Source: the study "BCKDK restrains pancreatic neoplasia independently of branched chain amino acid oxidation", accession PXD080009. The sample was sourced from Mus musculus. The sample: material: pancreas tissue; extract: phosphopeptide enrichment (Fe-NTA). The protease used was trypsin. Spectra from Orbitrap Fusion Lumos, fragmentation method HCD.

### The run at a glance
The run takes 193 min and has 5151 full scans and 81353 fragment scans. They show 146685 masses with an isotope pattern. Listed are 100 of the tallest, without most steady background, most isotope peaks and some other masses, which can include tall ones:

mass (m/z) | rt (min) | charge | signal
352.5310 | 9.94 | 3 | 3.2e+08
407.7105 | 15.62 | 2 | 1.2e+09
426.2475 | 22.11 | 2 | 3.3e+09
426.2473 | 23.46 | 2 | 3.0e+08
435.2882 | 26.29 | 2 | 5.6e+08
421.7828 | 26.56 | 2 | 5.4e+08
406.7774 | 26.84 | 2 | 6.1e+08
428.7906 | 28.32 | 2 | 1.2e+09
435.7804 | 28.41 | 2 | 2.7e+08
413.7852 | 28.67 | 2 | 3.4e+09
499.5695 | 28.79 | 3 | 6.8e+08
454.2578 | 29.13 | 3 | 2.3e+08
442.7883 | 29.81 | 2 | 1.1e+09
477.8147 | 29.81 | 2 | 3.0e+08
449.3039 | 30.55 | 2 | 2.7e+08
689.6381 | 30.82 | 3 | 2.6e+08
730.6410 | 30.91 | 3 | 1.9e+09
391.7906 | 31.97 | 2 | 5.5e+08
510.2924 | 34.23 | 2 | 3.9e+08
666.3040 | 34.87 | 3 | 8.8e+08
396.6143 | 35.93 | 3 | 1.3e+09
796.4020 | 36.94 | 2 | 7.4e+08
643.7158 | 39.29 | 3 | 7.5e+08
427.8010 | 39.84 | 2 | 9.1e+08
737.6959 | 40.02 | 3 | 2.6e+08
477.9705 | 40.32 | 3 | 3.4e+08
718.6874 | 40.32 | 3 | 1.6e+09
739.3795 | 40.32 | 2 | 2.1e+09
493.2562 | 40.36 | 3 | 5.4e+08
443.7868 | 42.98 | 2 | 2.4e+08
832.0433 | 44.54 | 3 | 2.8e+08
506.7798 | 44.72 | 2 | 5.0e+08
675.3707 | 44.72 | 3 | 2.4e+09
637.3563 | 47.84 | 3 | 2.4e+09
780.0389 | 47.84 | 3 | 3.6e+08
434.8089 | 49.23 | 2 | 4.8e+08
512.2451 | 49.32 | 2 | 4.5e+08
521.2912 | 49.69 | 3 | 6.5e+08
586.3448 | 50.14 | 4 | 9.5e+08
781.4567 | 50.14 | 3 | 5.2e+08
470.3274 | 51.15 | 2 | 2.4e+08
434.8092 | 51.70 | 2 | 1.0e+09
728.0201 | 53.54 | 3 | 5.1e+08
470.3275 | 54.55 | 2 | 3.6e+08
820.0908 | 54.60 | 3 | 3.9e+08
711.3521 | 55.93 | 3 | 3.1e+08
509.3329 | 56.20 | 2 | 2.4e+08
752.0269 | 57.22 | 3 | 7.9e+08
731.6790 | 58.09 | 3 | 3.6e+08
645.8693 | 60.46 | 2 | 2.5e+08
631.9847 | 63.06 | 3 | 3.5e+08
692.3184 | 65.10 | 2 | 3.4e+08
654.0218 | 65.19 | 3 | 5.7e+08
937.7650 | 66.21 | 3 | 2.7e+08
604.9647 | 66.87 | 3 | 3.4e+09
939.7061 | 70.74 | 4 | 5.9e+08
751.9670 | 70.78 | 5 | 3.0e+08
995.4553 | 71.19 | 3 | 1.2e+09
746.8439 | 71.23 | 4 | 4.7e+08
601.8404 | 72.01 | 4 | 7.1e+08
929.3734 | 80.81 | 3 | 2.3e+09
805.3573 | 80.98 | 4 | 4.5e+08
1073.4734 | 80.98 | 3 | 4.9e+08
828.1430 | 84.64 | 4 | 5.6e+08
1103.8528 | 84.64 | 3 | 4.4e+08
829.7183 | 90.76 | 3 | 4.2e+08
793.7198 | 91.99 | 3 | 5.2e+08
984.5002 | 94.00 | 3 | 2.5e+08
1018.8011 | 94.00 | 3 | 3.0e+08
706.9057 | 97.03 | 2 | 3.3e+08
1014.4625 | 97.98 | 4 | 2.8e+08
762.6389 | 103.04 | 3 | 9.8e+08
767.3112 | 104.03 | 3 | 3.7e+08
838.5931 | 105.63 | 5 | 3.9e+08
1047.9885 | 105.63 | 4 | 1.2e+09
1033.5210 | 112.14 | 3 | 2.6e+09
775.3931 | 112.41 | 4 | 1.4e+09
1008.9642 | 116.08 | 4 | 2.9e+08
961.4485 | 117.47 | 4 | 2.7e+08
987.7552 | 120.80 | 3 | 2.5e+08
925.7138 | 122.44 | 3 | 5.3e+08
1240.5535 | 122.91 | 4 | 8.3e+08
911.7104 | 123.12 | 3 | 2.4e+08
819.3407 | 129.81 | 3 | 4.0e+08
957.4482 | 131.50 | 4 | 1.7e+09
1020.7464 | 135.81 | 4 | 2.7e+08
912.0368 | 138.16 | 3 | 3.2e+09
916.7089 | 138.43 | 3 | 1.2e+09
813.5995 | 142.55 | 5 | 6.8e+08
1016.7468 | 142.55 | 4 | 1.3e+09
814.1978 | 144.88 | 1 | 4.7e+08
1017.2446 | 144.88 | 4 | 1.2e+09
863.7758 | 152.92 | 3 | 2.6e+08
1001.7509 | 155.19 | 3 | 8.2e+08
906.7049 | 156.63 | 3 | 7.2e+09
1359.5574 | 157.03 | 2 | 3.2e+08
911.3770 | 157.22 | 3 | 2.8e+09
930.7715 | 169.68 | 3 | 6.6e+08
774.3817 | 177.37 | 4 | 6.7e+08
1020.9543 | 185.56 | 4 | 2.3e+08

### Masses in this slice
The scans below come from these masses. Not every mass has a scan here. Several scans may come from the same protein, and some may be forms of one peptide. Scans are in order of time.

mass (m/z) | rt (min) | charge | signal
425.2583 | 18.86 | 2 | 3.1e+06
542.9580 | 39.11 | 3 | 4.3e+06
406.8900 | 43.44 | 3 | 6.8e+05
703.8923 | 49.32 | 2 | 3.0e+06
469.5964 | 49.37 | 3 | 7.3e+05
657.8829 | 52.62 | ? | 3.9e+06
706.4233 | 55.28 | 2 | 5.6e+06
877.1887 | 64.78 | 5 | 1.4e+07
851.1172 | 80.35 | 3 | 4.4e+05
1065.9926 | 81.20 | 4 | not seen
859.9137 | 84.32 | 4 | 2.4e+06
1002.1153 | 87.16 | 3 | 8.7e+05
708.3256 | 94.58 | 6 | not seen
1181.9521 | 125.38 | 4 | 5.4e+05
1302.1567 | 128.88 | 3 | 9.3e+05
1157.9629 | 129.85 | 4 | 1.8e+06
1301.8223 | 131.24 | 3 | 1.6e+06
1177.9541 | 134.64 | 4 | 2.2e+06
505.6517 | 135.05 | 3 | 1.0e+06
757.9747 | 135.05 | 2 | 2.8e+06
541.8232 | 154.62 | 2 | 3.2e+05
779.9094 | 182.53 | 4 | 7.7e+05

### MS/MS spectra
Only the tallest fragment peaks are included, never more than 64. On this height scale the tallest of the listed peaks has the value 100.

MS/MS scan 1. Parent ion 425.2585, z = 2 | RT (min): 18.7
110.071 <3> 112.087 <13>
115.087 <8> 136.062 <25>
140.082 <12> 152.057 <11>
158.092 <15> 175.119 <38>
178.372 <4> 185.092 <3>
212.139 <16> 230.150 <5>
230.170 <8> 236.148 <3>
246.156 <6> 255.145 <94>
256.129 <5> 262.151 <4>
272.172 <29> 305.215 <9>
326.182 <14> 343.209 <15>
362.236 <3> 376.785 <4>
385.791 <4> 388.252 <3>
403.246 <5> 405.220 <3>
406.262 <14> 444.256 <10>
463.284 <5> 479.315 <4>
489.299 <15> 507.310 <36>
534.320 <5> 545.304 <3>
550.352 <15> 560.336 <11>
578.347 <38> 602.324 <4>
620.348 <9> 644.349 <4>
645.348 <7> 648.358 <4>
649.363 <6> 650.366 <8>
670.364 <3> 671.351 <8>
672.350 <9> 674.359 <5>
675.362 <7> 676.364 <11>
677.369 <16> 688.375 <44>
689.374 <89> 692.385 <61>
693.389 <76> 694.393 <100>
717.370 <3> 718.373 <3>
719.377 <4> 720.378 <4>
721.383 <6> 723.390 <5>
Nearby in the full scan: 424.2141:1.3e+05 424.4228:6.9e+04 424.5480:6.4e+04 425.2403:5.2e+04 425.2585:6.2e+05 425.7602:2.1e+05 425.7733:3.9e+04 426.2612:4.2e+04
Peaks accounted for: -
Best hit: no reliable match

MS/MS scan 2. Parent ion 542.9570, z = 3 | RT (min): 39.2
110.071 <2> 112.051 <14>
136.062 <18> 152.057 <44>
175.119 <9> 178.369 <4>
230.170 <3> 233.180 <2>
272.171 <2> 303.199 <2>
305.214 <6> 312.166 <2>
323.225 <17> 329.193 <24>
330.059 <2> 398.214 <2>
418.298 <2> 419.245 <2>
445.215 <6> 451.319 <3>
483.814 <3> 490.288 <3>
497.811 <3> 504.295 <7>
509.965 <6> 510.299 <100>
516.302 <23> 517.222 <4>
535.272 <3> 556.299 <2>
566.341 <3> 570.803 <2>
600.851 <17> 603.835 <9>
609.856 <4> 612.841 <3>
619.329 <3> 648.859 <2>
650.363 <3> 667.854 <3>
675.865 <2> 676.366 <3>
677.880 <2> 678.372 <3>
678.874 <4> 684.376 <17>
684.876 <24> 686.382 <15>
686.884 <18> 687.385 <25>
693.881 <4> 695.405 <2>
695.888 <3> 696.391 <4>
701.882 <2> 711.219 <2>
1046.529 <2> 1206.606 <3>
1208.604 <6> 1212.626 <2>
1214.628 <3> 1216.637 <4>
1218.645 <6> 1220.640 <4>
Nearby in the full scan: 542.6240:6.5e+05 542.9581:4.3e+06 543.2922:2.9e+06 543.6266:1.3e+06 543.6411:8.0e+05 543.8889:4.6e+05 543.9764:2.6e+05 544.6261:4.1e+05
Peaks accounted for: -
Best hit: not identified

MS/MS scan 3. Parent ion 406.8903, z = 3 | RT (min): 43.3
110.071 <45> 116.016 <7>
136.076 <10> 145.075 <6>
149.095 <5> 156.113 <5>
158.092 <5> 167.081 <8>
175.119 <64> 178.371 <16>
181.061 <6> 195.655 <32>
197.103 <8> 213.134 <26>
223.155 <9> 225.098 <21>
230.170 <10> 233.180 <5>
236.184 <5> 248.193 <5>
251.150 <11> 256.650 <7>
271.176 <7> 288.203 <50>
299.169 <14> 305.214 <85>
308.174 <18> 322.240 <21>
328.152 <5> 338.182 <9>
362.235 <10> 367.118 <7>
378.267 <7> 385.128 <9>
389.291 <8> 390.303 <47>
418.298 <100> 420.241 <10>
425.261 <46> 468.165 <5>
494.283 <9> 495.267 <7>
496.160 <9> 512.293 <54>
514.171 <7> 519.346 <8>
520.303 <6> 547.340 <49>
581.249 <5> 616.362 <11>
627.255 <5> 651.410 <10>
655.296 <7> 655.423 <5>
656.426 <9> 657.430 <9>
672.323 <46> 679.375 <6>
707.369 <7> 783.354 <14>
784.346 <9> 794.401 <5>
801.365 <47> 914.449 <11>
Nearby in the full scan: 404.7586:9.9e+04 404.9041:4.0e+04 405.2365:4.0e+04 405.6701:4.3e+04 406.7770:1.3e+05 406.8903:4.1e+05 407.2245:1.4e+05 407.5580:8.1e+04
Peaks accounted for: 175.119 -> y1; 288.203 -> y2; 425.261 -> y3; 213.134 -> y3^2; 512.293 -> y4; 256.650 -> y4^2; 672.323 -> y5; 801.365 -> y6; 418.298 -> b1; 547.340 -> b2; 707.369 -> b3; 794.401 -> b4; 158.092 -> y1-NH3; 271.176 -> y2-NH3; 494.283 -> y4-H2O; 495.267 -> y4-NH3; 655.296 -> y5-NH3; 328.152 -> y5-NH3^2; 783.354 -> y6-H2O; 784.346 -> y6-NH3; 390.303 -> a1; 519.346 -> a2; 679.375 -> a3; 197.103 -> internal SH-CO; 223.155 -> internal HI-CO; 225.098 -> internal SH; 251.150 -> internal HI; 338.182 -> internal SHI; 367.118 -> internal C[Carbamidomethyl]SH-H2O; 385.128 -> internal C[Carbamidomethyl]SH; 514.171 -> internal EC[Carbamidomethyl]SH; 110.071 -> immonium H; 305.214 -> cleaved tag
Best hit: [TMTpro]-IEC[Carbamidomethyl]SHIR (0.99)

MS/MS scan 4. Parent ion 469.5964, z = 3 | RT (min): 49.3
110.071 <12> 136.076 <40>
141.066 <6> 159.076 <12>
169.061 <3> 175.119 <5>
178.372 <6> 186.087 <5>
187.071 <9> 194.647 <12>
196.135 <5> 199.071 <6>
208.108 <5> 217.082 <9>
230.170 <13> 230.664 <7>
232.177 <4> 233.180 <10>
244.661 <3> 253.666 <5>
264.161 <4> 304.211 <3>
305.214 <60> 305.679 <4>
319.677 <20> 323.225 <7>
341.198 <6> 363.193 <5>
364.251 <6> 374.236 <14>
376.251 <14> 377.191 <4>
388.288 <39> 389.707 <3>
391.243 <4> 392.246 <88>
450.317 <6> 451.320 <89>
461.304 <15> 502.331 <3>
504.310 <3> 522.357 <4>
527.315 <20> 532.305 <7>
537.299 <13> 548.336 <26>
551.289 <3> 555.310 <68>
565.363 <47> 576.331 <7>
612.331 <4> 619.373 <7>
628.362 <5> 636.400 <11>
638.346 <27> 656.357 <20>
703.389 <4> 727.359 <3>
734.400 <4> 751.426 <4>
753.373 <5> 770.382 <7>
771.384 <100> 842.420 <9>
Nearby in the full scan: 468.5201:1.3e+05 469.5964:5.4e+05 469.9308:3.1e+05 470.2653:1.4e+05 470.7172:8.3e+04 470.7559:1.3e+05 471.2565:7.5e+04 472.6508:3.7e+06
Peaks accounted for: 451.320 -> y1; 565.363 -> y2; 636.400 -> y3; 751.426 -> y4; 392.246 -> b1; 555.310 -> b2; 656.357 -> b3; 771.384 -> b4; 842.420 -> b5; 548.336 -> y2-NH3; 619.373 -> y3-NH3; 734.400 -> y4-NH3; 537.299 -> b2-H2O; 638.346 -> b3-H2O; 753.373 -> b4-H2O; 364.251 -> a1; 527.315 -> a2; 628.362 -> a3; 159.076 -> internal DA-CO; 186.087 -> internal AN; 187.071 -> internal DA; 199.071 -> internal TD-H2O; 217.082 -> internal TD; 136.076 -> immonium Y; 305.214 -> cleaved tag
Best hit: [TMTpro]-SYTDANK[TMTpro] (0.99)

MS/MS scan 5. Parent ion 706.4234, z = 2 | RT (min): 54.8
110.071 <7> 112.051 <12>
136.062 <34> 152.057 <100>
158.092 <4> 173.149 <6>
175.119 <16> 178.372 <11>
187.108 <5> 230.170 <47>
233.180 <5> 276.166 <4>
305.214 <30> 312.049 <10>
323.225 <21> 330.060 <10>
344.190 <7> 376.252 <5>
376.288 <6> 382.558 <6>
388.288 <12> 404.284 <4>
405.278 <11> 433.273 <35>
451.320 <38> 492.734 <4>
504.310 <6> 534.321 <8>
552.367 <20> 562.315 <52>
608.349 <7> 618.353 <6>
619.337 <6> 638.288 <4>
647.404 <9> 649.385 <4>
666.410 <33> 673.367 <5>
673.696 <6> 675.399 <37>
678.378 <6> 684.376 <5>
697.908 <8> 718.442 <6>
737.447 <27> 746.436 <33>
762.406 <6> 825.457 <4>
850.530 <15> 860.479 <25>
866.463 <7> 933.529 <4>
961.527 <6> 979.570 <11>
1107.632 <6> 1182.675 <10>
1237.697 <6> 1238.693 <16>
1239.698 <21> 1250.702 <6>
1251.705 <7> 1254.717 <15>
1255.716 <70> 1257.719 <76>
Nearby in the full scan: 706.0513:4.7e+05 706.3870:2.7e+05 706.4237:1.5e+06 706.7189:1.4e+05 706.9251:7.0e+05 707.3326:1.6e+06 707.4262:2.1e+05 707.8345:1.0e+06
Peaks accounted for: 451.320 -> y1; 666.410 -> y3; 737.447 -> y4; 850.530 -> y5; 979.570 -> y6; 433.273 -> b1; 562.315 -> b2; 675.399 -> b3; 746.436 -> b4; 961.527 -> b6; 649.385 -> y3-NH3; 405.278 -> a1; 534.321 -> a2; 647.404 -> a3; 718.442 -> a4; 933.529 -> a6; 697.908 -> p-NH3^2; 305.214 -> cleaved tag
Best hit: [TMTpro]-QELASQK[TMTpro] (0.70)

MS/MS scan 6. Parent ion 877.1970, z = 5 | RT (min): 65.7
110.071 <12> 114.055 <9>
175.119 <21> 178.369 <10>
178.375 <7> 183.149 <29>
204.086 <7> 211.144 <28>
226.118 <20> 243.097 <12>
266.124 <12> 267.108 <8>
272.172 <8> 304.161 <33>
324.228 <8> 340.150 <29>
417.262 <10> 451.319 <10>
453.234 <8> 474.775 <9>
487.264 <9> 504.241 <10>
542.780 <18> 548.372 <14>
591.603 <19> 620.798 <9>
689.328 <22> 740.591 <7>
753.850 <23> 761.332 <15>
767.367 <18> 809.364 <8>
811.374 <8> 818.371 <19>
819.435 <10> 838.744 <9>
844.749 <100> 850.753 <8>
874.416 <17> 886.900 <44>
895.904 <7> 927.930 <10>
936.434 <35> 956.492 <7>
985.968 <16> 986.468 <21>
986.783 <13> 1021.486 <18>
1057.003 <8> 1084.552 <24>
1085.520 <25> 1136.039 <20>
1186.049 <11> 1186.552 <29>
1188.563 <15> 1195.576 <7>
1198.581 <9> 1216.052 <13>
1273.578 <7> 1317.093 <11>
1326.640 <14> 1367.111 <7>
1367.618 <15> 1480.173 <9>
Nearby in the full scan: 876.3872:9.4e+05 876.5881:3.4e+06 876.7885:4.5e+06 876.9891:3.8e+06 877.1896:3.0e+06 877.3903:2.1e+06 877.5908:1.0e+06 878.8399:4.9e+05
Peaks accounted for: 175.119 -> y1; 304.161 -> y2; 504.241 -> y4; 809.364 -> y35^5; 114.055 -> b1; 243.097 -> b2; 340.150 -> b3; 453.234 -> b4; 1198.581 -> b10; 1326.640 -> b11; 767.367 -> y7-H3PO4; 620.798 -> y11-H3PO4^2; 689.328 -> y12-H3PO4^2; 753.850 -> y13-H3PO4^2; 818.371 -> y14-H3PO4^2; 886.900 -> y15-H3PO4^2; 936.434 -> y16-H3PO4^2; 985.968 -> y17-H3PO4^2; 1021.486 -> y18-H3PO4^2; 1057.003 -> y19-H3PO4^2; 1085.520 -> y20-H3PO4^2; 1136.039 -> y21-H3PO4^2; 1216.052 -> y22-H3PO4^2; 1367.111 -> y25-H3PO4^2; 183.149 -> internal PL-CO; 211.144 -> internal PL; 226.118 -> internal QP; 266.124 -> internal HQ; 267.108 -> internal EH; 324.228 -> internal PLL; 110.071 -> immonium H; 986.468 -> y17-H3PO4^2 isotope; 1367.618 -> y25-H3PO4^2 isotope
Best hit: [Acetyl]-AEPLLTEHQHQPQTSNC[Carbamidomethyl]TGAAVVHEEHTSERPPS[Phospho]AEER (0.85); [Acetyl]-AEPLLTEHQHQPQTSNC[Carbamidomethyl]TGAAVVHEEHTS[Phospho]ERPPSAEER (0.05); [Acetyl]-AEPLLTEHQHQPQTSNC[Carbamidomethyl]TGAAVVHEEHT[Phospho]SERPPSAEER (0.05)

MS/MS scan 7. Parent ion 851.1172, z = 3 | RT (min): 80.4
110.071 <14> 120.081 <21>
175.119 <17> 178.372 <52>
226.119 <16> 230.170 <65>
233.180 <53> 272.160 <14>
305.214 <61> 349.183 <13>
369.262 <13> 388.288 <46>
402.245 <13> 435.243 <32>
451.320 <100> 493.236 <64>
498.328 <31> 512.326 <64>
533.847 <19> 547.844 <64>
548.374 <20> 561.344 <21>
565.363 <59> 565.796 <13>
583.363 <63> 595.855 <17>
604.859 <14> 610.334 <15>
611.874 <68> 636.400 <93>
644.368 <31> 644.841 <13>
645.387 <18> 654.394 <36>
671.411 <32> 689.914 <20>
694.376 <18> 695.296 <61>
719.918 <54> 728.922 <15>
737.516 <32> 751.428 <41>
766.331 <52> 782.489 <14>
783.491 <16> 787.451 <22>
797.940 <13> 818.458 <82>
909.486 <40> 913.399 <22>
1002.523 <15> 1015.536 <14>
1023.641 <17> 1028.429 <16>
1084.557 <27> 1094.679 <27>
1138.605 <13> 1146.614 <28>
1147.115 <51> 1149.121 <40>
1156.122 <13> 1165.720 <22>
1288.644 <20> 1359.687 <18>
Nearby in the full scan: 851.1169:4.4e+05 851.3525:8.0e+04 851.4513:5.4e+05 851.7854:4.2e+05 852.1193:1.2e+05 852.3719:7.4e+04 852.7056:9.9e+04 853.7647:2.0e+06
Against scan 4, this peptide measures about 1144.56 Da heavier. The peaks in common include scan 4's y1, y2, y3 and y4.
Peaks accounted for: 451.320 -> y1; 565.363 -> y2; 636.400 -> y3; 751.428 -> y4; 1015.536 -> y6; 737.516 -> b1; 369.262 -> b1^2; 1023.641 -> b4; 512.326 -> b4^2; 1094.679 -> b5; 547.844 -> b5^2; 1165.720 -> b6; 583.363 -> b6^2; 611.874 -> b7^2; 1084.557 -> y7-H3PO4; 1288.644 -> y9-H3PO4; 1359.687 -> y10-H3PO4; 719.918 -> b9-H3PO4^2; 909.486 -> b12-H3PO4^2; 818.458 -> p-H3PO4^3; 120.081 -> immonium F; 305.214 -> cleaved tag
Best hit: [TMTpro]-K[TMTpro]TGQAAGFS[Phospho]YTDANK[TMTpro] (0.95)

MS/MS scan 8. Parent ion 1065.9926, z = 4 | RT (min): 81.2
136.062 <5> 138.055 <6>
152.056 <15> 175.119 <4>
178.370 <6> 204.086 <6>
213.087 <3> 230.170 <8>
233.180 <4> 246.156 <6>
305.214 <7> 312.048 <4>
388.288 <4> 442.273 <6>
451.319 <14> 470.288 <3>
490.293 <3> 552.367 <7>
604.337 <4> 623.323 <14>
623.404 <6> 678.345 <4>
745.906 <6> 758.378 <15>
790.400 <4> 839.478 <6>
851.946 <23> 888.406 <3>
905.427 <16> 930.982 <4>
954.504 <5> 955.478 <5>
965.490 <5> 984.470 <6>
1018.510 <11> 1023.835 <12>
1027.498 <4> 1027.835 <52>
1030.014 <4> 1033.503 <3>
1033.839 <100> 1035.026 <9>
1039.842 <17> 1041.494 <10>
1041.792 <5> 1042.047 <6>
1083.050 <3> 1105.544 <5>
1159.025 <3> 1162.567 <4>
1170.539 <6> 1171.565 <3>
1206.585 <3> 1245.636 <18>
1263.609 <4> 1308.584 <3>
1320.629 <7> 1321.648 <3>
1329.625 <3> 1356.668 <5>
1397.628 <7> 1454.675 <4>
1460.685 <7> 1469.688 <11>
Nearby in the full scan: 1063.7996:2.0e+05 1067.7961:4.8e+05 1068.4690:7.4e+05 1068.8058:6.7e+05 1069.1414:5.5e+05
Peaks accounted for: 451.319 -> y1; 552.367 -> y2; 623.404 -> y3; 839.478 -> y5; 954.504 -> y6; 1245.636 -> y9; 623.323 -> y9^2; 490.293 -> b2; 604.337 -> b3; 790.400 -> b5; 905.427 -> b6; 1018.510 -> b7; 1105.544 -> b8; 1206.585 -> b9; 1263.609 -> b10; 1320.629 -> b11; 1356.668 -> y10-NH3; 678.345 -> y10-H2O^2; 888.406 -> b6-NH3; 1460.685 -> b13-H3PO4; 1041.494 -> p-H3PO4^4; 305.214 -> cleaved tag
Best hit: [TMTpro]-GQNGEDLSTGGAS[Phospho]PSAEGEPM[Oxidation]SESLVQPGHDSEATK[TMTpro] (0.70); [TMTpro]-GQNGEDLSTGGASPS[Phospho]AEGEPM[Oxidation]SESLVQPGHDSEATK[TMTpro] (0.05); [TMTpro]-GQNGEDLSTGGASPSAEGEPM[Oxidation]S[Phospho]ESLVQPGHDSEATK[TMTpro] (0.05); [TMTpro]-GQNGEDLSTGGASPSAEGEPM[Oxidation]SES[Phospho]LVQPGHDSEATK[TMTpro] (0.05)

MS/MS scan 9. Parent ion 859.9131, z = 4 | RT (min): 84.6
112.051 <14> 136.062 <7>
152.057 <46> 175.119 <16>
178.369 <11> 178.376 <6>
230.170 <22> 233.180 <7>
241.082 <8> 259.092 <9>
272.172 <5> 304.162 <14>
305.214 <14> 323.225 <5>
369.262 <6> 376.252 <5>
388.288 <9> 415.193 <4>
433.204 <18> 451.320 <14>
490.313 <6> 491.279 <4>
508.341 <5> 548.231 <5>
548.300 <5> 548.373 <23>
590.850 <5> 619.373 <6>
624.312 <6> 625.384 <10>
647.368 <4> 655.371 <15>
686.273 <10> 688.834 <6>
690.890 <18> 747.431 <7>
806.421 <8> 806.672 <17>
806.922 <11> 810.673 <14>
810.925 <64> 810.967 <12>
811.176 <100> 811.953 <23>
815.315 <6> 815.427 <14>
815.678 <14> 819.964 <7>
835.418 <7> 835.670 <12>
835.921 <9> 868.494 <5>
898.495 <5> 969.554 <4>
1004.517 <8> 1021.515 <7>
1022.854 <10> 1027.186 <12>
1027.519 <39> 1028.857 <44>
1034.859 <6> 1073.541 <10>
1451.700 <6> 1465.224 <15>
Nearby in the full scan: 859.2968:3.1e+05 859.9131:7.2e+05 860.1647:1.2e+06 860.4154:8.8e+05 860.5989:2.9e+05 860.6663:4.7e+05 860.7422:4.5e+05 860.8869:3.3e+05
Peaks accounted for: 175.119 -> y1; 304.162 -> y2; 433.204 -> y3; 548.231 -> y4; 369.262 -> b1^2; 490.313 -> b4^2; 590.850 -> b6^2; 655.371 -> b7^2; 690.890 -> b8^2; 747.431 -> b9^2; 811.953 -> b10^2; 868.494 -> b11^2; 415.193 -> y3-H2O; 835.418 -> p-H3PO4^4; 305.214 -> cleaved tag; 835.670 -> p-H3PO4^4 isotope; 835.921 -> p-H3PO4^4 2nd isotope
Best hit: [TMTpro]-K[TMTpro]GGQSNEALELEEK[TMTpro]ES[Phospho]S[Phospho]DEER (0.99)

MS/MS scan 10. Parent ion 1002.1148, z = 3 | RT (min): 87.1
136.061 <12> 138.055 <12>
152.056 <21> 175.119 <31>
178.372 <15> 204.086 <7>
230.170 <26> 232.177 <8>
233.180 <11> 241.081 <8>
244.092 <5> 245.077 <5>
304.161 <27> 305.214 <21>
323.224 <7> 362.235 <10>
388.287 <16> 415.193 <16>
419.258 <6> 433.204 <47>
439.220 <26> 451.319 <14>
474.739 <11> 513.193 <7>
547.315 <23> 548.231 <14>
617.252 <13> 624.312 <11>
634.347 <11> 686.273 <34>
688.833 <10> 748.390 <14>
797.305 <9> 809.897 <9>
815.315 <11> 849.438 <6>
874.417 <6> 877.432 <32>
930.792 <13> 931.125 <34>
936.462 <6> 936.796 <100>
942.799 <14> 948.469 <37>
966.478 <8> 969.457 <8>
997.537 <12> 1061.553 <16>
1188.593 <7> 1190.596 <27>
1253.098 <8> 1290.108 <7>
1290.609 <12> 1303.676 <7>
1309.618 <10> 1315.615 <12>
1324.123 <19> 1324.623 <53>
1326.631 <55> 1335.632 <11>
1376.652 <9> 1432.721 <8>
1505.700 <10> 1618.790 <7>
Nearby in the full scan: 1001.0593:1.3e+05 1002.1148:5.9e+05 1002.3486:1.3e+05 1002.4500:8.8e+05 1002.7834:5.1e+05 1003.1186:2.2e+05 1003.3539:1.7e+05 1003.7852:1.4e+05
Against scan 9, this peptide measures about 432.30 Da lighter. Recurring here: scan 9's y1, y2, y3 and y4.
Peaks accounted for: 175.119 -> y1; 304.161 -> y2; 433.204 -> y3; 548.231 -> y4; 362.235 -> b1; 419.258 -> b2; 547.315 -> b3; 634.347 -> b4; 748.390 -> b5; 877.432 -> b6; 948.469 -> b7; 1061.553 -> b8; 1190.596 -> b9; 1303.676 -> b10; 1432.721 -> b11; 997.537 -> b13^2; 415.193 -> y3-H2O; 617.252 -> y5-H3PO4; 849.438 -> a6; 969.457 -> p-H3PO4^3; 305.214 -> cleaved tag
Best hit: [TMTpro]-GGQSNEALELEEK[TMTpro]ES[Phospho]S[Phospho]DEER (0.99)

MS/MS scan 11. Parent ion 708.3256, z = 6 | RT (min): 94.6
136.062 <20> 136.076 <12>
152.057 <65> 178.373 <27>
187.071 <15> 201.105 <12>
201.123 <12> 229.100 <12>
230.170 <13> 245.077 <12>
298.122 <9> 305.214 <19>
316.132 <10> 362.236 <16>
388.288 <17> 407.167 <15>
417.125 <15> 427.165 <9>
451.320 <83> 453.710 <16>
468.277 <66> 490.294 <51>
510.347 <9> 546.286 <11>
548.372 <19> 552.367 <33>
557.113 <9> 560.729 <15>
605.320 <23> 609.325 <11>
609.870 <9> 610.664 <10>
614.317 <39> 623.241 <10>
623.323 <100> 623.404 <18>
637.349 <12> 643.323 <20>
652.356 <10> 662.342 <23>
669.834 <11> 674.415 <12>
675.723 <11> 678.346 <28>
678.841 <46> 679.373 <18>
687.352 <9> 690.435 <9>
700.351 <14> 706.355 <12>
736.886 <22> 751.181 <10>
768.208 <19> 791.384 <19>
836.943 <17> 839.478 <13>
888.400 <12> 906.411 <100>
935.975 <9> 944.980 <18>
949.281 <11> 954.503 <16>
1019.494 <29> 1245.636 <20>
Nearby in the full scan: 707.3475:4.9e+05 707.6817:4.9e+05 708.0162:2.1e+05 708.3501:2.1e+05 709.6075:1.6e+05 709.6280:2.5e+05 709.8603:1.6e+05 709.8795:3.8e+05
Peaks accounted for: 451.320 -> y1; 552.367 -> y2; 623.404 -> y3; 839.478 -> y5; 954.503 -> y6; 546.286 -> y7^2; 1245.636 -> y9; 623.323 -> y9^2; 687.352 -> y10^2; 736.886 -> y11^2; 836.943 -> y13^2; 944.980 -> y15^2; 706.355 -> y17^3; 362.236 -> b1; 490.294 -> b2; 614.317 -> y9-H2O^2; 678.346 -> y10-H2O^2; 678.841 -> y10-NH3^2; 935.975 -> y15-H2O^2; 888.400 -> b6-NH3; 187.071 -> internal GE; 201.105 -> internal PM-CO; 201.123 -> internal LS; 229.100 -> internal PM; 245.077 -> internal ED; 298.122 -> internal PMS-H2O; 316.132 -> internal PMS; 407.167 -> internal PGHD; 623.241 -> internal PGHDSE; 305.214 -> cleaved tag
Best hit: [TMTpro]-GQNGEDLSTGGAS[Phospho]PSAEGEPMSESLVQPGHDSEATK[TMTpro] (0.40); [TMTpro]-GQNGEDLS[Phospho]TGGASPSAEGEPMSESLVQPGHDSEATK[TMTpro] (0.25); [TMTpro]-GQNGEDLSTGGASPSAEGEPMS[Phospho]ESLVQPGHDSEATK[TMTpro] (0.10); [TMTpro]-GQNGEDLSTGGASPS[Phospho]AEGEPMSESLVQPGHDSEATK[TMTpro] (0.05)

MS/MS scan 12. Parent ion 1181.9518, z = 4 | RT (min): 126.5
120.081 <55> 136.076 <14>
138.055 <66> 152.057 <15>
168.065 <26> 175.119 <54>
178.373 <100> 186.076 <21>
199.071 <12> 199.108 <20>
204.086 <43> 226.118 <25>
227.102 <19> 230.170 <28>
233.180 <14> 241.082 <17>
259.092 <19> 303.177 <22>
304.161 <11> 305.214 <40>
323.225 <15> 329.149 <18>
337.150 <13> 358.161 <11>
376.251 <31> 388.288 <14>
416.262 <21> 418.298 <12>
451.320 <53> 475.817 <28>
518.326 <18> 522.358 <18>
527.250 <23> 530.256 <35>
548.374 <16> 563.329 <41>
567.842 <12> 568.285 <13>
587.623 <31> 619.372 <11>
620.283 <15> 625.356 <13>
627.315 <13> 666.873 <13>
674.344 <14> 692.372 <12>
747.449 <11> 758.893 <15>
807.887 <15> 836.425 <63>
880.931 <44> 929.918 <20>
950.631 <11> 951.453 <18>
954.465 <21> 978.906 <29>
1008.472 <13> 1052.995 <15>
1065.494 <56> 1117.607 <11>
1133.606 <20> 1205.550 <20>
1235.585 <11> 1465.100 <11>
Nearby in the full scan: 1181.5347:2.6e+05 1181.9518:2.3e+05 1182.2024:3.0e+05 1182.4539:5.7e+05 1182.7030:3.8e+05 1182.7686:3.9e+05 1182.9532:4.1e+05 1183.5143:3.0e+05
Peaks accounted for: 175.119 -> y1; 303.177 -> y2; 416.262 -> y3; 563.329 -> y4; 692.372 -> y5; 836.425 -> y7; 951.453 -> y8; 1008.472 -> y9; 1065.494 -> y10; 376.251 -> b1; 518.326 -> b3; 950.631 -> b4; 475.817 -> b4^2; 674.344 -> b7^2; 1205.550 -> y12-CH4SO; 567.842 -> b6-H3PO4^2; 625.356 -> b7-H3PO4^2; 978.906 -> b12-H3PO4^2; 358.161 -> internal VEE; 120.081 -> immonium F; 305.214 -> cleaved tag
Best hit: [TMTpro]-AAAK[TMTpro]S[Phospho]DDT[Phospho]S[Phospho]DEDFVEEAGEEDGGS[Phospho]DGM[Oxidation]GGDGSEFLQR (0.90)

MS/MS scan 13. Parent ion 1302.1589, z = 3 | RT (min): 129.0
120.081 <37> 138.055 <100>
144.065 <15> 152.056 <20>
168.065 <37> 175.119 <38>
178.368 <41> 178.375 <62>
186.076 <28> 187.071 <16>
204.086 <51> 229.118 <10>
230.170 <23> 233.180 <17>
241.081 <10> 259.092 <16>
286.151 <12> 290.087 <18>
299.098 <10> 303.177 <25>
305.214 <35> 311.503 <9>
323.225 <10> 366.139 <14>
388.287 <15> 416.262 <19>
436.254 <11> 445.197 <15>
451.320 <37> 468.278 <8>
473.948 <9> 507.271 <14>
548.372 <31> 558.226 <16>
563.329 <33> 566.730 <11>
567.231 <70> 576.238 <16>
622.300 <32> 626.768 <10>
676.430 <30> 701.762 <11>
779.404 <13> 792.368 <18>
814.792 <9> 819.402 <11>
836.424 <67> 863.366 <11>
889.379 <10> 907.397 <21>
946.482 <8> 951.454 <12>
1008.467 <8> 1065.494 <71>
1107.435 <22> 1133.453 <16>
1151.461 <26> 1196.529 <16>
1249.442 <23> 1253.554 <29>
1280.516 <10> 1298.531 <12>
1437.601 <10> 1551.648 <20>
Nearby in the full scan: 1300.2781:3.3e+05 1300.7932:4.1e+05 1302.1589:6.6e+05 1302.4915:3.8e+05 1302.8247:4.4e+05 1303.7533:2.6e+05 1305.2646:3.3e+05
Peaks accounted for: 175.119 -> y1; 303.177 -> y2; 416.262 -> y3; 563.329 -> y4; 779.404 -> y6; 836.424 -> y7; 951.454 -> y8; 1008.467 -> y9; 1065.494 -> y10; 1196.529 -> y11; 1253.554 -> y12; 507.271 -> b2; 622.300 -> b3; 1249.442 -> b8; 286.151 -> y2-NH3; 819.402 -> y7-NH3; 1437.601 -> y14-H3PO4; 1551.648 -> y16-H3PO4; 792.368 -> b5-H3PO4; 907.397 -> b6-H3PO4; 1151.461 -> b8-H3PO4; 1298.531 -> b9-H3PO4; 120.081 -> immonium F; 305.214 -> cleaved tag
Best hit: [TMTpro]-SDDTS[Phospho]DEDFVEEAGEEDGGS[Phospho]DGMGGDGSEFLQR selected as M+1 (0.65); [TMTpro]-SDDT[Phospho]SDEDFVEEAGEEDGGS[Phospho]DGMGGDGSEFLQR selected as M+1 (0.30)

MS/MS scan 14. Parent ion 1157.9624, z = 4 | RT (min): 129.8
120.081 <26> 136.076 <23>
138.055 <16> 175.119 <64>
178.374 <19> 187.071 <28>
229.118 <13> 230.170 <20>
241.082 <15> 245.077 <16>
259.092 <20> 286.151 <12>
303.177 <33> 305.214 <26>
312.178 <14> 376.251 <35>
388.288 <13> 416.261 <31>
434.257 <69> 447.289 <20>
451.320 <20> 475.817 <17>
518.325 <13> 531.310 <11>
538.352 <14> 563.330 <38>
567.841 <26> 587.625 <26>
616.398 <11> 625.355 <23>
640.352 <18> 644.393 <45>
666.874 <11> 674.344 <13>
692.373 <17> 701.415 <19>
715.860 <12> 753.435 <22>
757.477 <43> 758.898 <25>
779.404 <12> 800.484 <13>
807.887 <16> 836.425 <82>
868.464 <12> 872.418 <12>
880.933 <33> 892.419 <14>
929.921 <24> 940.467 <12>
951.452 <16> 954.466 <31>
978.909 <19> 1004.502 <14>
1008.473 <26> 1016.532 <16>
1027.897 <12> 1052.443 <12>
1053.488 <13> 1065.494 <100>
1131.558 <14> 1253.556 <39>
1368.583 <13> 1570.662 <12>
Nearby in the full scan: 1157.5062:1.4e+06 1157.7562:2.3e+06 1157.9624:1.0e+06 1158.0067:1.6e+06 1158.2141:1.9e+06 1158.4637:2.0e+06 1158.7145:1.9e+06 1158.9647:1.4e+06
Relative to scan 12, the neutral mass is about 95.96 Da lighter. Recurring here: scan 12's y2, y3, y4, y5, y7, y8, y9 and y10.
Peaks accounted for: 175.119 -> y1; 303.177 -> y2; 416.261 -> y3; 563.330 -> y4; 692.373 -> y5; 779.404 -> y6; 836.425 -> y7; 951.452 -> y8; 1008.473 -> y9; 1065.494 -> y10; 1253.556 -> y12; 1368.583 -> y13; 376.251 -> b1; 447.289 -> b2; 518.325 -> b3; 475.817 -> b4^2; 674.344 -> b7^2; 1027.897 -> b12^2; 286.151 -> y2-NH3; 567.841 -> b6-H3PO4^2; 625.355 -> b7-H3PO4^2; 715.860 -> b8-H3PO4^2; 978.909 -> b12-H3PO4^2; 1052.443 -> b13-H3PO4^2; 187.071 -> internal GE; 229.118 -> internal VE; 241.082 -> internal EE-H2O; 245.077 -> internal DE; 259.092 -> internal EE; 120.081 -> immonium F; 305.214 -> cleaved tag
Best hit: [TMTpro]-AAAK[TMTpro]S[Phospho]DDT[Phospho]S[Phospho]DEDFVEEAGEEDGGSDGMGGDGSEFLQR (0.95)

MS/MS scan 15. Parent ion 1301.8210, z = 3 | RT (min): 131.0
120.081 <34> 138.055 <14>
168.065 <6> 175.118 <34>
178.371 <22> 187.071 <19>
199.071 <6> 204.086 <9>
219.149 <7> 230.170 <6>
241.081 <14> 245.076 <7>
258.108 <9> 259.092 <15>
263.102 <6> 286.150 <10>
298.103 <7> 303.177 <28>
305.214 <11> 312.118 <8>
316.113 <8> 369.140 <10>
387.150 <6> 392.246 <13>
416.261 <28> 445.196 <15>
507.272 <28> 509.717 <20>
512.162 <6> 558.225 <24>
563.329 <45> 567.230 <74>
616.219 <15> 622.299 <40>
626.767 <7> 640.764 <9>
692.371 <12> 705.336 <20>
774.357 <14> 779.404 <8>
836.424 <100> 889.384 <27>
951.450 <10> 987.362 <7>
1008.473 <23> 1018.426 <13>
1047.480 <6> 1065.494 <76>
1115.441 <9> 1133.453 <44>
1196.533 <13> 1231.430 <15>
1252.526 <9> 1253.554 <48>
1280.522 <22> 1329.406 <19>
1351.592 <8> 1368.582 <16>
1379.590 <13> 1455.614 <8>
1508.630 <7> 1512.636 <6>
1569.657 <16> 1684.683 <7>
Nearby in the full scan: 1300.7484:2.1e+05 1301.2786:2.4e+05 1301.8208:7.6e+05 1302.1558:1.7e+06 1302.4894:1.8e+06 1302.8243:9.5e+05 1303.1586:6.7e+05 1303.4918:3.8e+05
Compared with scan 14, the neutral mass is about 725.38 Da lighter. Recurring here: that scan's y5, y6, y7, y8, y9, y10, y12 and y13.
Peaks accounted for: 175.118 -> y1; 303.177 -> y2; 416.261 -> y3; 563.329 -> y4; 692.371 -> y5; 779.404 -> y6; 836.424 -> y7; 951.450 -> y8; 1008.473 -> y9; 1065.494 -> y10; 1196.533 -> y11; 1253.554 -> y12; 1368.582 -> y13; 1455.614 -> y14; 1512.636 -> y15; 1569.657 -> y16; 1684.683 -> y17; 392.246 -> b1; 507.272 -> b2; 622.299 -> b3; 1329.406 -> b8; 286.150 -> y2-NH3; 1047.480 -> y10-H2O; 705.336 -> b4-H3PO4; 987.362 -> b6-H3PO4; 1231.430 -> b8-H3PO4; 187.071 -> internal GE; 241.081 -> internal EE-H2O; 245.076 -> internal DE; 258.108 -> internal EAG; 259.092 -> internal EE; 263.102 -> internal DF; 298.103 -> internal GEE-H2O; 316.113 -> internal GEE; 387.150 -> internal EEAG; 120.081 -> immonium F; 305.214 -> cleaved tag
Best hit: [TMTpro]-SDDT[Phospho]S[Phospho]DEDFVEEAGEEDGGSDGMGGDGSEFLQR (0.99)

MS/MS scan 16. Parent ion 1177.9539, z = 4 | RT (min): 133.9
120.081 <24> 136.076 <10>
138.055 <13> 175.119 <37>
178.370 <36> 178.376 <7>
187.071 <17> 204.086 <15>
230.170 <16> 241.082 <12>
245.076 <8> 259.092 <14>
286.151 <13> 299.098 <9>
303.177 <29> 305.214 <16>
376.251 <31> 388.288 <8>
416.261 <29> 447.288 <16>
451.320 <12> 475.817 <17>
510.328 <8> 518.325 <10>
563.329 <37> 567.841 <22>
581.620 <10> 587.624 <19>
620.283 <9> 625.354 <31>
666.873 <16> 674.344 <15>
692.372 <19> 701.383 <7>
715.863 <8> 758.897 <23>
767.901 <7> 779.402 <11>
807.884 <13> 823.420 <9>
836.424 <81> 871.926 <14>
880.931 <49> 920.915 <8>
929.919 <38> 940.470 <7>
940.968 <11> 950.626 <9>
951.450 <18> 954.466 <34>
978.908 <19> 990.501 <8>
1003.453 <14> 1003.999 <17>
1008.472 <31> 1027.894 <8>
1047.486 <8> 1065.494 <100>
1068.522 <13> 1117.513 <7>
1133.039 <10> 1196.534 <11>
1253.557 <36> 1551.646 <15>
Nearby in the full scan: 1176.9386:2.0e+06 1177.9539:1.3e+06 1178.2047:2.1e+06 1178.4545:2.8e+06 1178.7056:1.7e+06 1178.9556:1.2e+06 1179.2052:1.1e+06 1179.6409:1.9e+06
Relative to scan 14, the neutral mass is about 79.97 Da heavier. Recurring here: scan 14's y4, y5, y6, y7, y8, y9, y10 and y12.
Peaks accounted for: 175.119 -> y1; 303.177 -> y2; 416.261 -> y3; 563.329 -> y4; 692.372 -> y5; 779.402 -> y6; 836.424 -> y7; 951.450 -> y8; 1008.472 -> y9; 1065.494 -> y10; 1196.534 -> y11; 1253.557 -> y12; 376.251 -> b1; 447.288 -> b2; 518.325 -> b3; 950.626 -> b4; 475.817 -> b4^2; 674.344 -> b7^2; 1027.894 -> b12^2; 286.151 -> y2-NH3; 1047.486 -> y10-H2O; 1551.646 -> y16-H3PO4; 510.328 -> b5-H3PO4^2; 567.841 -> b6-H3PO4^2; 625.354 -> b7-H3PO4^2; 715.863 -> b8-H3PO4^2; 978.908 -> b12-H3PO4^2; 187.071 -> internal GE; 241.082 -> internal EE-H2O; 245.076 -> internal DE; 259.092 -> internal EE; 120.081 -> immonium F; 305.214 -> cleaved tag
Best hit: [TMTpro]-AAAK[TMTpro]S[Phospho]DDT[Phospho]S[Phospho]DEDFVEEAGEEDGGS[Phospho]DGMGGDGSEFLQR (0.99)

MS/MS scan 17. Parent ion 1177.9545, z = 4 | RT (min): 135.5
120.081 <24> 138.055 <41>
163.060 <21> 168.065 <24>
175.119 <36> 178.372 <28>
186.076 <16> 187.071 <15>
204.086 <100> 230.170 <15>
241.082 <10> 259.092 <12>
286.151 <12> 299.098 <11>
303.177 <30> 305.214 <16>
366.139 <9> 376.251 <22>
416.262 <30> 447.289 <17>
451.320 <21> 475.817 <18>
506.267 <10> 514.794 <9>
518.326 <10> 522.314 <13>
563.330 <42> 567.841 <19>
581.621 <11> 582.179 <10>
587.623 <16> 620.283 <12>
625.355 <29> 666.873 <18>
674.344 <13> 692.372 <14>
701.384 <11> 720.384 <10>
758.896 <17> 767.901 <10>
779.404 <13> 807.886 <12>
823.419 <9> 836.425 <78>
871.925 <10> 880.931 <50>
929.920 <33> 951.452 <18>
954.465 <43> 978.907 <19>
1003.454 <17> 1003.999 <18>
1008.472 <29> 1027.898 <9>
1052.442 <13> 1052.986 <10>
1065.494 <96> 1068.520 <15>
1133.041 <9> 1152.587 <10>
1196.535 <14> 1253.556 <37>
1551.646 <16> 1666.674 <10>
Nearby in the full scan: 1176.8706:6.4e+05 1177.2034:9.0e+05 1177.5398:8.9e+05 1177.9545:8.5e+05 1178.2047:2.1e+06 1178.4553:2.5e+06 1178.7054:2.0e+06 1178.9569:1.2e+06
Same precursor as scan 16, but 2 min later. Recurring here: that scan's y5, y6, y7, y8, y9, y10, y11 and y12.
Peaks accounted for: 175.119 -> y1; 303.177 -> y2; 416.262 -> y3; 563.330 -> y4; 692.372 -> y5; 779.404 -> y6; 836.425 -> y7; 951.452 -> y8; 1008.472 -> y9; 1065.494 -> y10; 1196.535 -> y11; 1253.556 -> y12; 376.251 -> b1; 447.289 -> b2; 518.326 -> b3; 475.817 -> b4^2; 674.344 -> b7^2; 1027.898 -> b12^2; 286.151 -> y2-NH3; 1551.646 -> y16-H3PO4; 1666.674 -> y17-H3PO4; 567.841 -> b6-H3PO4^2; 625.355 -> b7-H3PO4^2; 978.907 -> b12-H3PO4^2; 1052.442 -> b13-H3PO4^2; 187.071 -> internal GE; 241.082 -> internal EE-H2O; 259.092 -> internal EE; 120.081 -> immonium F; 305.214 -> cleaved tag
Best hit: [TMTpro]-AAAK[TMTpro]S[Phospho]DDT[Phospho]S[Phospho]DEDFVEEAGEEDGGS[Phospho]DGMGGDGSEFLQR (0.98)

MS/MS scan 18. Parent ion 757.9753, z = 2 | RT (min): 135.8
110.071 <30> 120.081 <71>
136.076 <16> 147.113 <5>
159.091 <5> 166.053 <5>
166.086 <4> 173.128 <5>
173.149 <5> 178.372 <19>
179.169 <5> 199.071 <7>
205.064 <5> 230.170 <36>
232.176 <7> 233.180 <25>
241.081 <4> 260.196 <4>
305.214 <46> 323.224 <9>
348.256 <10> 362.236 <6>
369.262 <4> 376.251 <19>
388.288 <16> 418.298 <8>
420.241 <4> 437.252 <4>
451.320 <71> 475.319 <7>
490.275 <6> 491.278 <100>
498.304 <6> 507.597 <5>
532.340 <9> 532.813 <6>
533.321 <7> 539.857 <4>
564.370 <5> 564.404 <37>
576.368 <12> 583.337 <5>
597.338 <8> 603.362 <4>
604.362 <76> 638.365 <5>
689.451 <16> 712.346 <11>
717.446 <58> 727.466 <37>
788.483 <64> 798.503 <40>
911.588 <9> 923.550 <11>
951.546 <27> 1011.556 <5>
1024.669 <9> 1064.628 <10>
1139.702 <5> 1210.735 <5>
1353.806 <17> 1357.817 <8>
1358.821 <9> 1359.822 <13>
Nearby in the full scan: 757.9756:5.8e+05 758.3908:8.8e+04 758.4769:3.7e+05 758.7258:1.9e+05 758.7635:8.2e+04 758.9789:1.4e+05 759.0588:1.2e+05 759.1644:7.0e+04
Peaks accounted for: 451.320 -> y1; 564.404 -> y2; 727.466 -> y3; 798.503 -> y4; 911.588 -> y5; 1024.669 -> y6; 1139.702 -> y7; 376.251 -> b1; 491.278 -> b2; 604.362 -> b3; 717.446 -> b4; 788.483 -> b5; 951.546 -> b6; 1064.628 -> b7; 348.256 -> a1; 576.368 -> a3; 689.451 -> a4; 923.550 -> a6; 136.076 -> immonium Y; 305.214 -> cleaved tag
Best hit: [TMTpro]-ADLIAYLK[TMTpro] (0.99)

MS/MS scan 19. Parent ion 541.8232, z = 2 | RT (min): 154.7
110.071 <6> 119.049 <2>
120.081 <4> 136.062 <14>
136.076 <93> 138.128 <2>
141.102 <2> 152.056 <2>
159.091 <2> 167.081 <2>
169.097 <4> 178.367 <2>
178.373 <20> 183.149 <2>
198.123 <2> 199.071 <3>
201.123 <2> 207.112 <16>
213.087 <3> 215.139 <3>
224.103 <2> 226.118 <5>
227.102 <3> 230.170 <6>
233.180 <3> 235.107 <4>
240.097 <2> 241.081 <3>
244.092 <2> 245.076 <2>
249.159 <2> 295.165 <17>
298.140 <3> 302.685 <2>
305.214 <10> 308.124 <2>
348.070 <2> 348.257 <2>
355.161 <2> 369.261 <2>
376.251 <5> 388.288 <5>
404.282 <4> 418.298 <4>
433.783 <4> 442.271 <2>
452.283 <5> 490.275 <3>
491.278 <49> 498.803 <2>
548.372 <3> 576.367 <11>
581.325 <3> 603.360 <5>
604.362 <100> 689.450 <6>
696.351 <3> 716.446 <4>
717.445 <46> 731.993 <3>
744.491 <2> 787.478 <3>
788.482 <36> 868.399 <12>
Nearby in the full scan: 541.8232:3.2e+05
Against scan 18, this peptide measures about 432.30 Da lighter. Recurring here: that scan's b1, b2, b3, b4 and b5. Shifted by that mass: scan 18's y3 to 295.165 (y2 here).
Peaks accounted for: 295.165 -> y2; 376.251 -> b1; 491.278 -> b2; 604.362 -> b3; 717.445 -> b4; 788.482 -> b5; 348.257 -> a1; 576.367 -> a3; 689.450 -> a4; 207.112 -> internal AY-CO; 235.107 -> internal AY; 136.076 -> immonium Y; 305.214 -> cleaved tag
Best hit: [TMTpro]-ADLIAYL (0.85)

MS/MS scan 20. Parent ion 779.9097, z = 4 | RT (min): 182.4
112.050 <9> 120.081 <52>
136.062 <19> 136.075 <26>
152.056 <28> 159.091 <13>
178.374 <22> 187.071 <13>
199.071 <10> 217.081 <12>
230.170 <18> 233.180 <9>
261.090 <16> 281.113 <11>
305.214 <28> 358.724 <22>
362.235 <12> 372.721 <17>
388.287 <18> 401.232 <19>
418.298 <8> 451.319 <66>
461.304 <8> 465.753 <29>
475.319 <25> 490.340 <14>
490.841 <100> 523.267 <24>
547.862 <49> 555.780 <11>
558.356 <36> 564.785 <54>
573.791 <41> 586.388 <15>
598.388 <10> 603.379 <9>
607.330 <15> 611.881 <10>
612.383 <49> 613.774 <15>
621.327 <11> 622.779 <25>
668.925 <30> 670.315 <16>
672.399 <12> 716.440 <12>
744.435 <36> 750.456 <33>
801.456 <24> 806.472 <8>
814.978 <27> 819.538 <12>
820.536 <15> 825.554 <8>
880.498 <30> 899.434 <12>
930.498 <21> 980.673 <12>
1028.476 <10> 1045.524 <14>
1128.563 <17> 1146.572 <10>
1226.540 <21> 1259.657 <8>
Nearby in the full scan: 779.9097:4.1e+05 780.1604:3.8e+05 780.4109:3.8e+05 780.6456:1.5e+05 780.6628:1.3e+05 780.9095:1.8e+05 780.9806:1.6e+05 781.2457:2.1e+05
Peaks accounted for: 451.319 -> y1; 980.673 -> y3; 490.841 -> y3^2; 547.862 -> y4^2; 612.383 -> y5^2; 668.925 -> y6^2; 750.456 -> y7^2; 814.978 -> y8^2; 880.498 -> y9^2; 362.235 -> b1; 475.319 -> b2; 899.434 -> b5; 1028.476 -> b6; 603.379 -> y5-H2O^2; 806.472 -> y8-NH3^2; 558.356 -> b3-H3PO4; 744.435 -> b4-H3PO4; 801.456 -> b5-H3PO4; 930.498 -> b6-H3PO4; 1045.524 -> b7-H3PO4; 1146.572 -> b8-H3PO4; 1226.540 -> b8-H2O; 1259.657 -> b9-H3PO4; 187.071 -> internal GE; 199.071 -> internal DT-H2O; 217.081 -> internal DT; 261.090 -> internal ME; 136.075 -> immonium Y; 159.091 -> immonium W; 305.214 -> cleaved tag
Best hit: [TMTpro]-GIT[Phospho]WGEDTLMEYLENPK[TMTpro]K[TMTpro] (0.99)

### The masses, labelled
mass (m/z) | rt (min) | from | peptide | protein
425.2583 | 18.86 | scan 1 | unassigned | -
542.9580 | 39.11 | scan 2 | unassigned | -
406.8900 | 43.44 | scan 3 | [TMTpro]-IEC[Carbamidomethyl]SHIR | Nop16
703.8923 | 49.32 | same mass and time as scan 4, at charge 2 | [TMTpro]-SYTDANK[TMTpro] | Cycs (or a close relative)
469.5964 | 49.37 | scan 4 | [TMTpro]-SYTDANK[TMTpro] | Cycs (or a close relative)
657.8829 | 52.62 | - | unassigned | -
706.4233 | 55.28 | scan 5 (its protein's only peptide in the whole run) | [TMTpro]-QELASQK[TMTpro] (uncertain) | Hacl1, if the peptide is right (rests on one peptide)
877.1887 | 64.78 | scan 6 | [Acetyl]-AEPLLTEHQHQPQTSNC[Carbamidomethyl]TGAAVVHEEHTSERPPS[Phospho]AEER (site uncertain) | Hexim1
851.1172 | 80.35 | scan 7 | [TMTpro]-K[TMTpro]TGQAAGFS[Phospho]YTDANK[TMTpro] | Cycs
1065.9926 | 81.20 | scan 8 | [TMTpro]-GQNGEDLSTGGAS[Phospho]PSAEGEPM[Oxidation]SESLVQPGHDSEATK[TMTpro] (site uncertain) | Hexim1
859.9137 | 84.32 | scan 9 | [TMTpro]-K[TMTpro]GGQSNEALELEEK[TMTpro]ES[Phospho]S[Phospho]DEER | Smim24
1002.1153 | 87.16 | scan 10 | [TMTpro]-GGQSNEALELEEK[TMTpro]ES[Phospho]S[Phospho]DEER | Smim24
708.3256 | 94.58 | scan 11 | [TMTpro]-GQNGEDLSTGGAS[Phospho]PSAEGEPMSESLVQPGHDSEATK[TMTpro] (only a guess) | Hexim1, if the peptide is right
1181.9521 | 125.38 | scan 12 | [TMTpro]-AAAK[TMTpro]S[Phospho]DDT[Phospho]S[Phospho]DEDFVEEAGEEDGGS[Phospho]DGM[Oxidation]GGDGSEFLQR | Hexim1
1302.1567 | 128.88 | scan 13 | [TMTpro]-SDDTS[Phospho]DEDFVEEAGEEDGGS[Phospho]DGMGGDGSEFLQR selected as M+1 (site uncertain) | Hexim1
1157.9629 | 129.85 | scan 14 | [TMTpro]-AAAK[TMTpro]S[Phospho]DDT[Phospho]S[Phospho]DEDFVEEAGEEDGGSDGMGGDGSEFLQR | Hexim1
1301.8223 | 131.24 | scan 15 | [TMTpro]-SDDT[Phospho]S[Phospho]DEDFVEEAGEEDGGSDGMGGDGSEFLQR | Hexim1
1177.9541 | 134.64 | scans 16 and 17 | [TMTpro]-AAAK[TMTpro]S[Phospho]DDT[Phospho]S[Phospho]DEDFVEEAGEEDGGS[Phospho]DGMGGDGSEFLQR | Hexim1
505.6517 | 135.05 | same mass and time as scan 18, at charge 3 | [TMTpro]-ADLIAYLK[TMTpro] | Cycs
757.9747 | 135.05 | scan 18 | [TMTpro]-ADLIAYLK[TMTpro] | Cycs
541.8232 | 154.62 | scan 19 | [TMTpro]-ADLIAYL | Cycs (or a close relative)
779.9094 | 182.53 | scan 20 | [TMTpro]-GIT[Phospho]WGEDTLMEYLENPK[TMTpro]K[TMTpro] | Cycs

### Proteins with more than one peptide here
- Scans 4, 7, 18, 19 and 20: 5 peptides of Cytochrome c, somatic (Cycs, P62897). These scans cover residues 40-54, 57-74 and 93-100 of its 105 residues. 2 of the peptides could also come from a close relative.
- Scans 6, 8, 12, 13, 14, 15, 16 and 17: 4 peptides of Protein HEXIM1 (Hexim1, Q8R409). These scans cover residues 2-39, 91-126 and 226-262 of its 356 residues. Scan 11 may belong here too.
- Scans 9 and 10: 2 peptides of Small integral membrane protein 24 (Smim24, Q0VG18). These scans cover residues 94-114 of its 120 residues.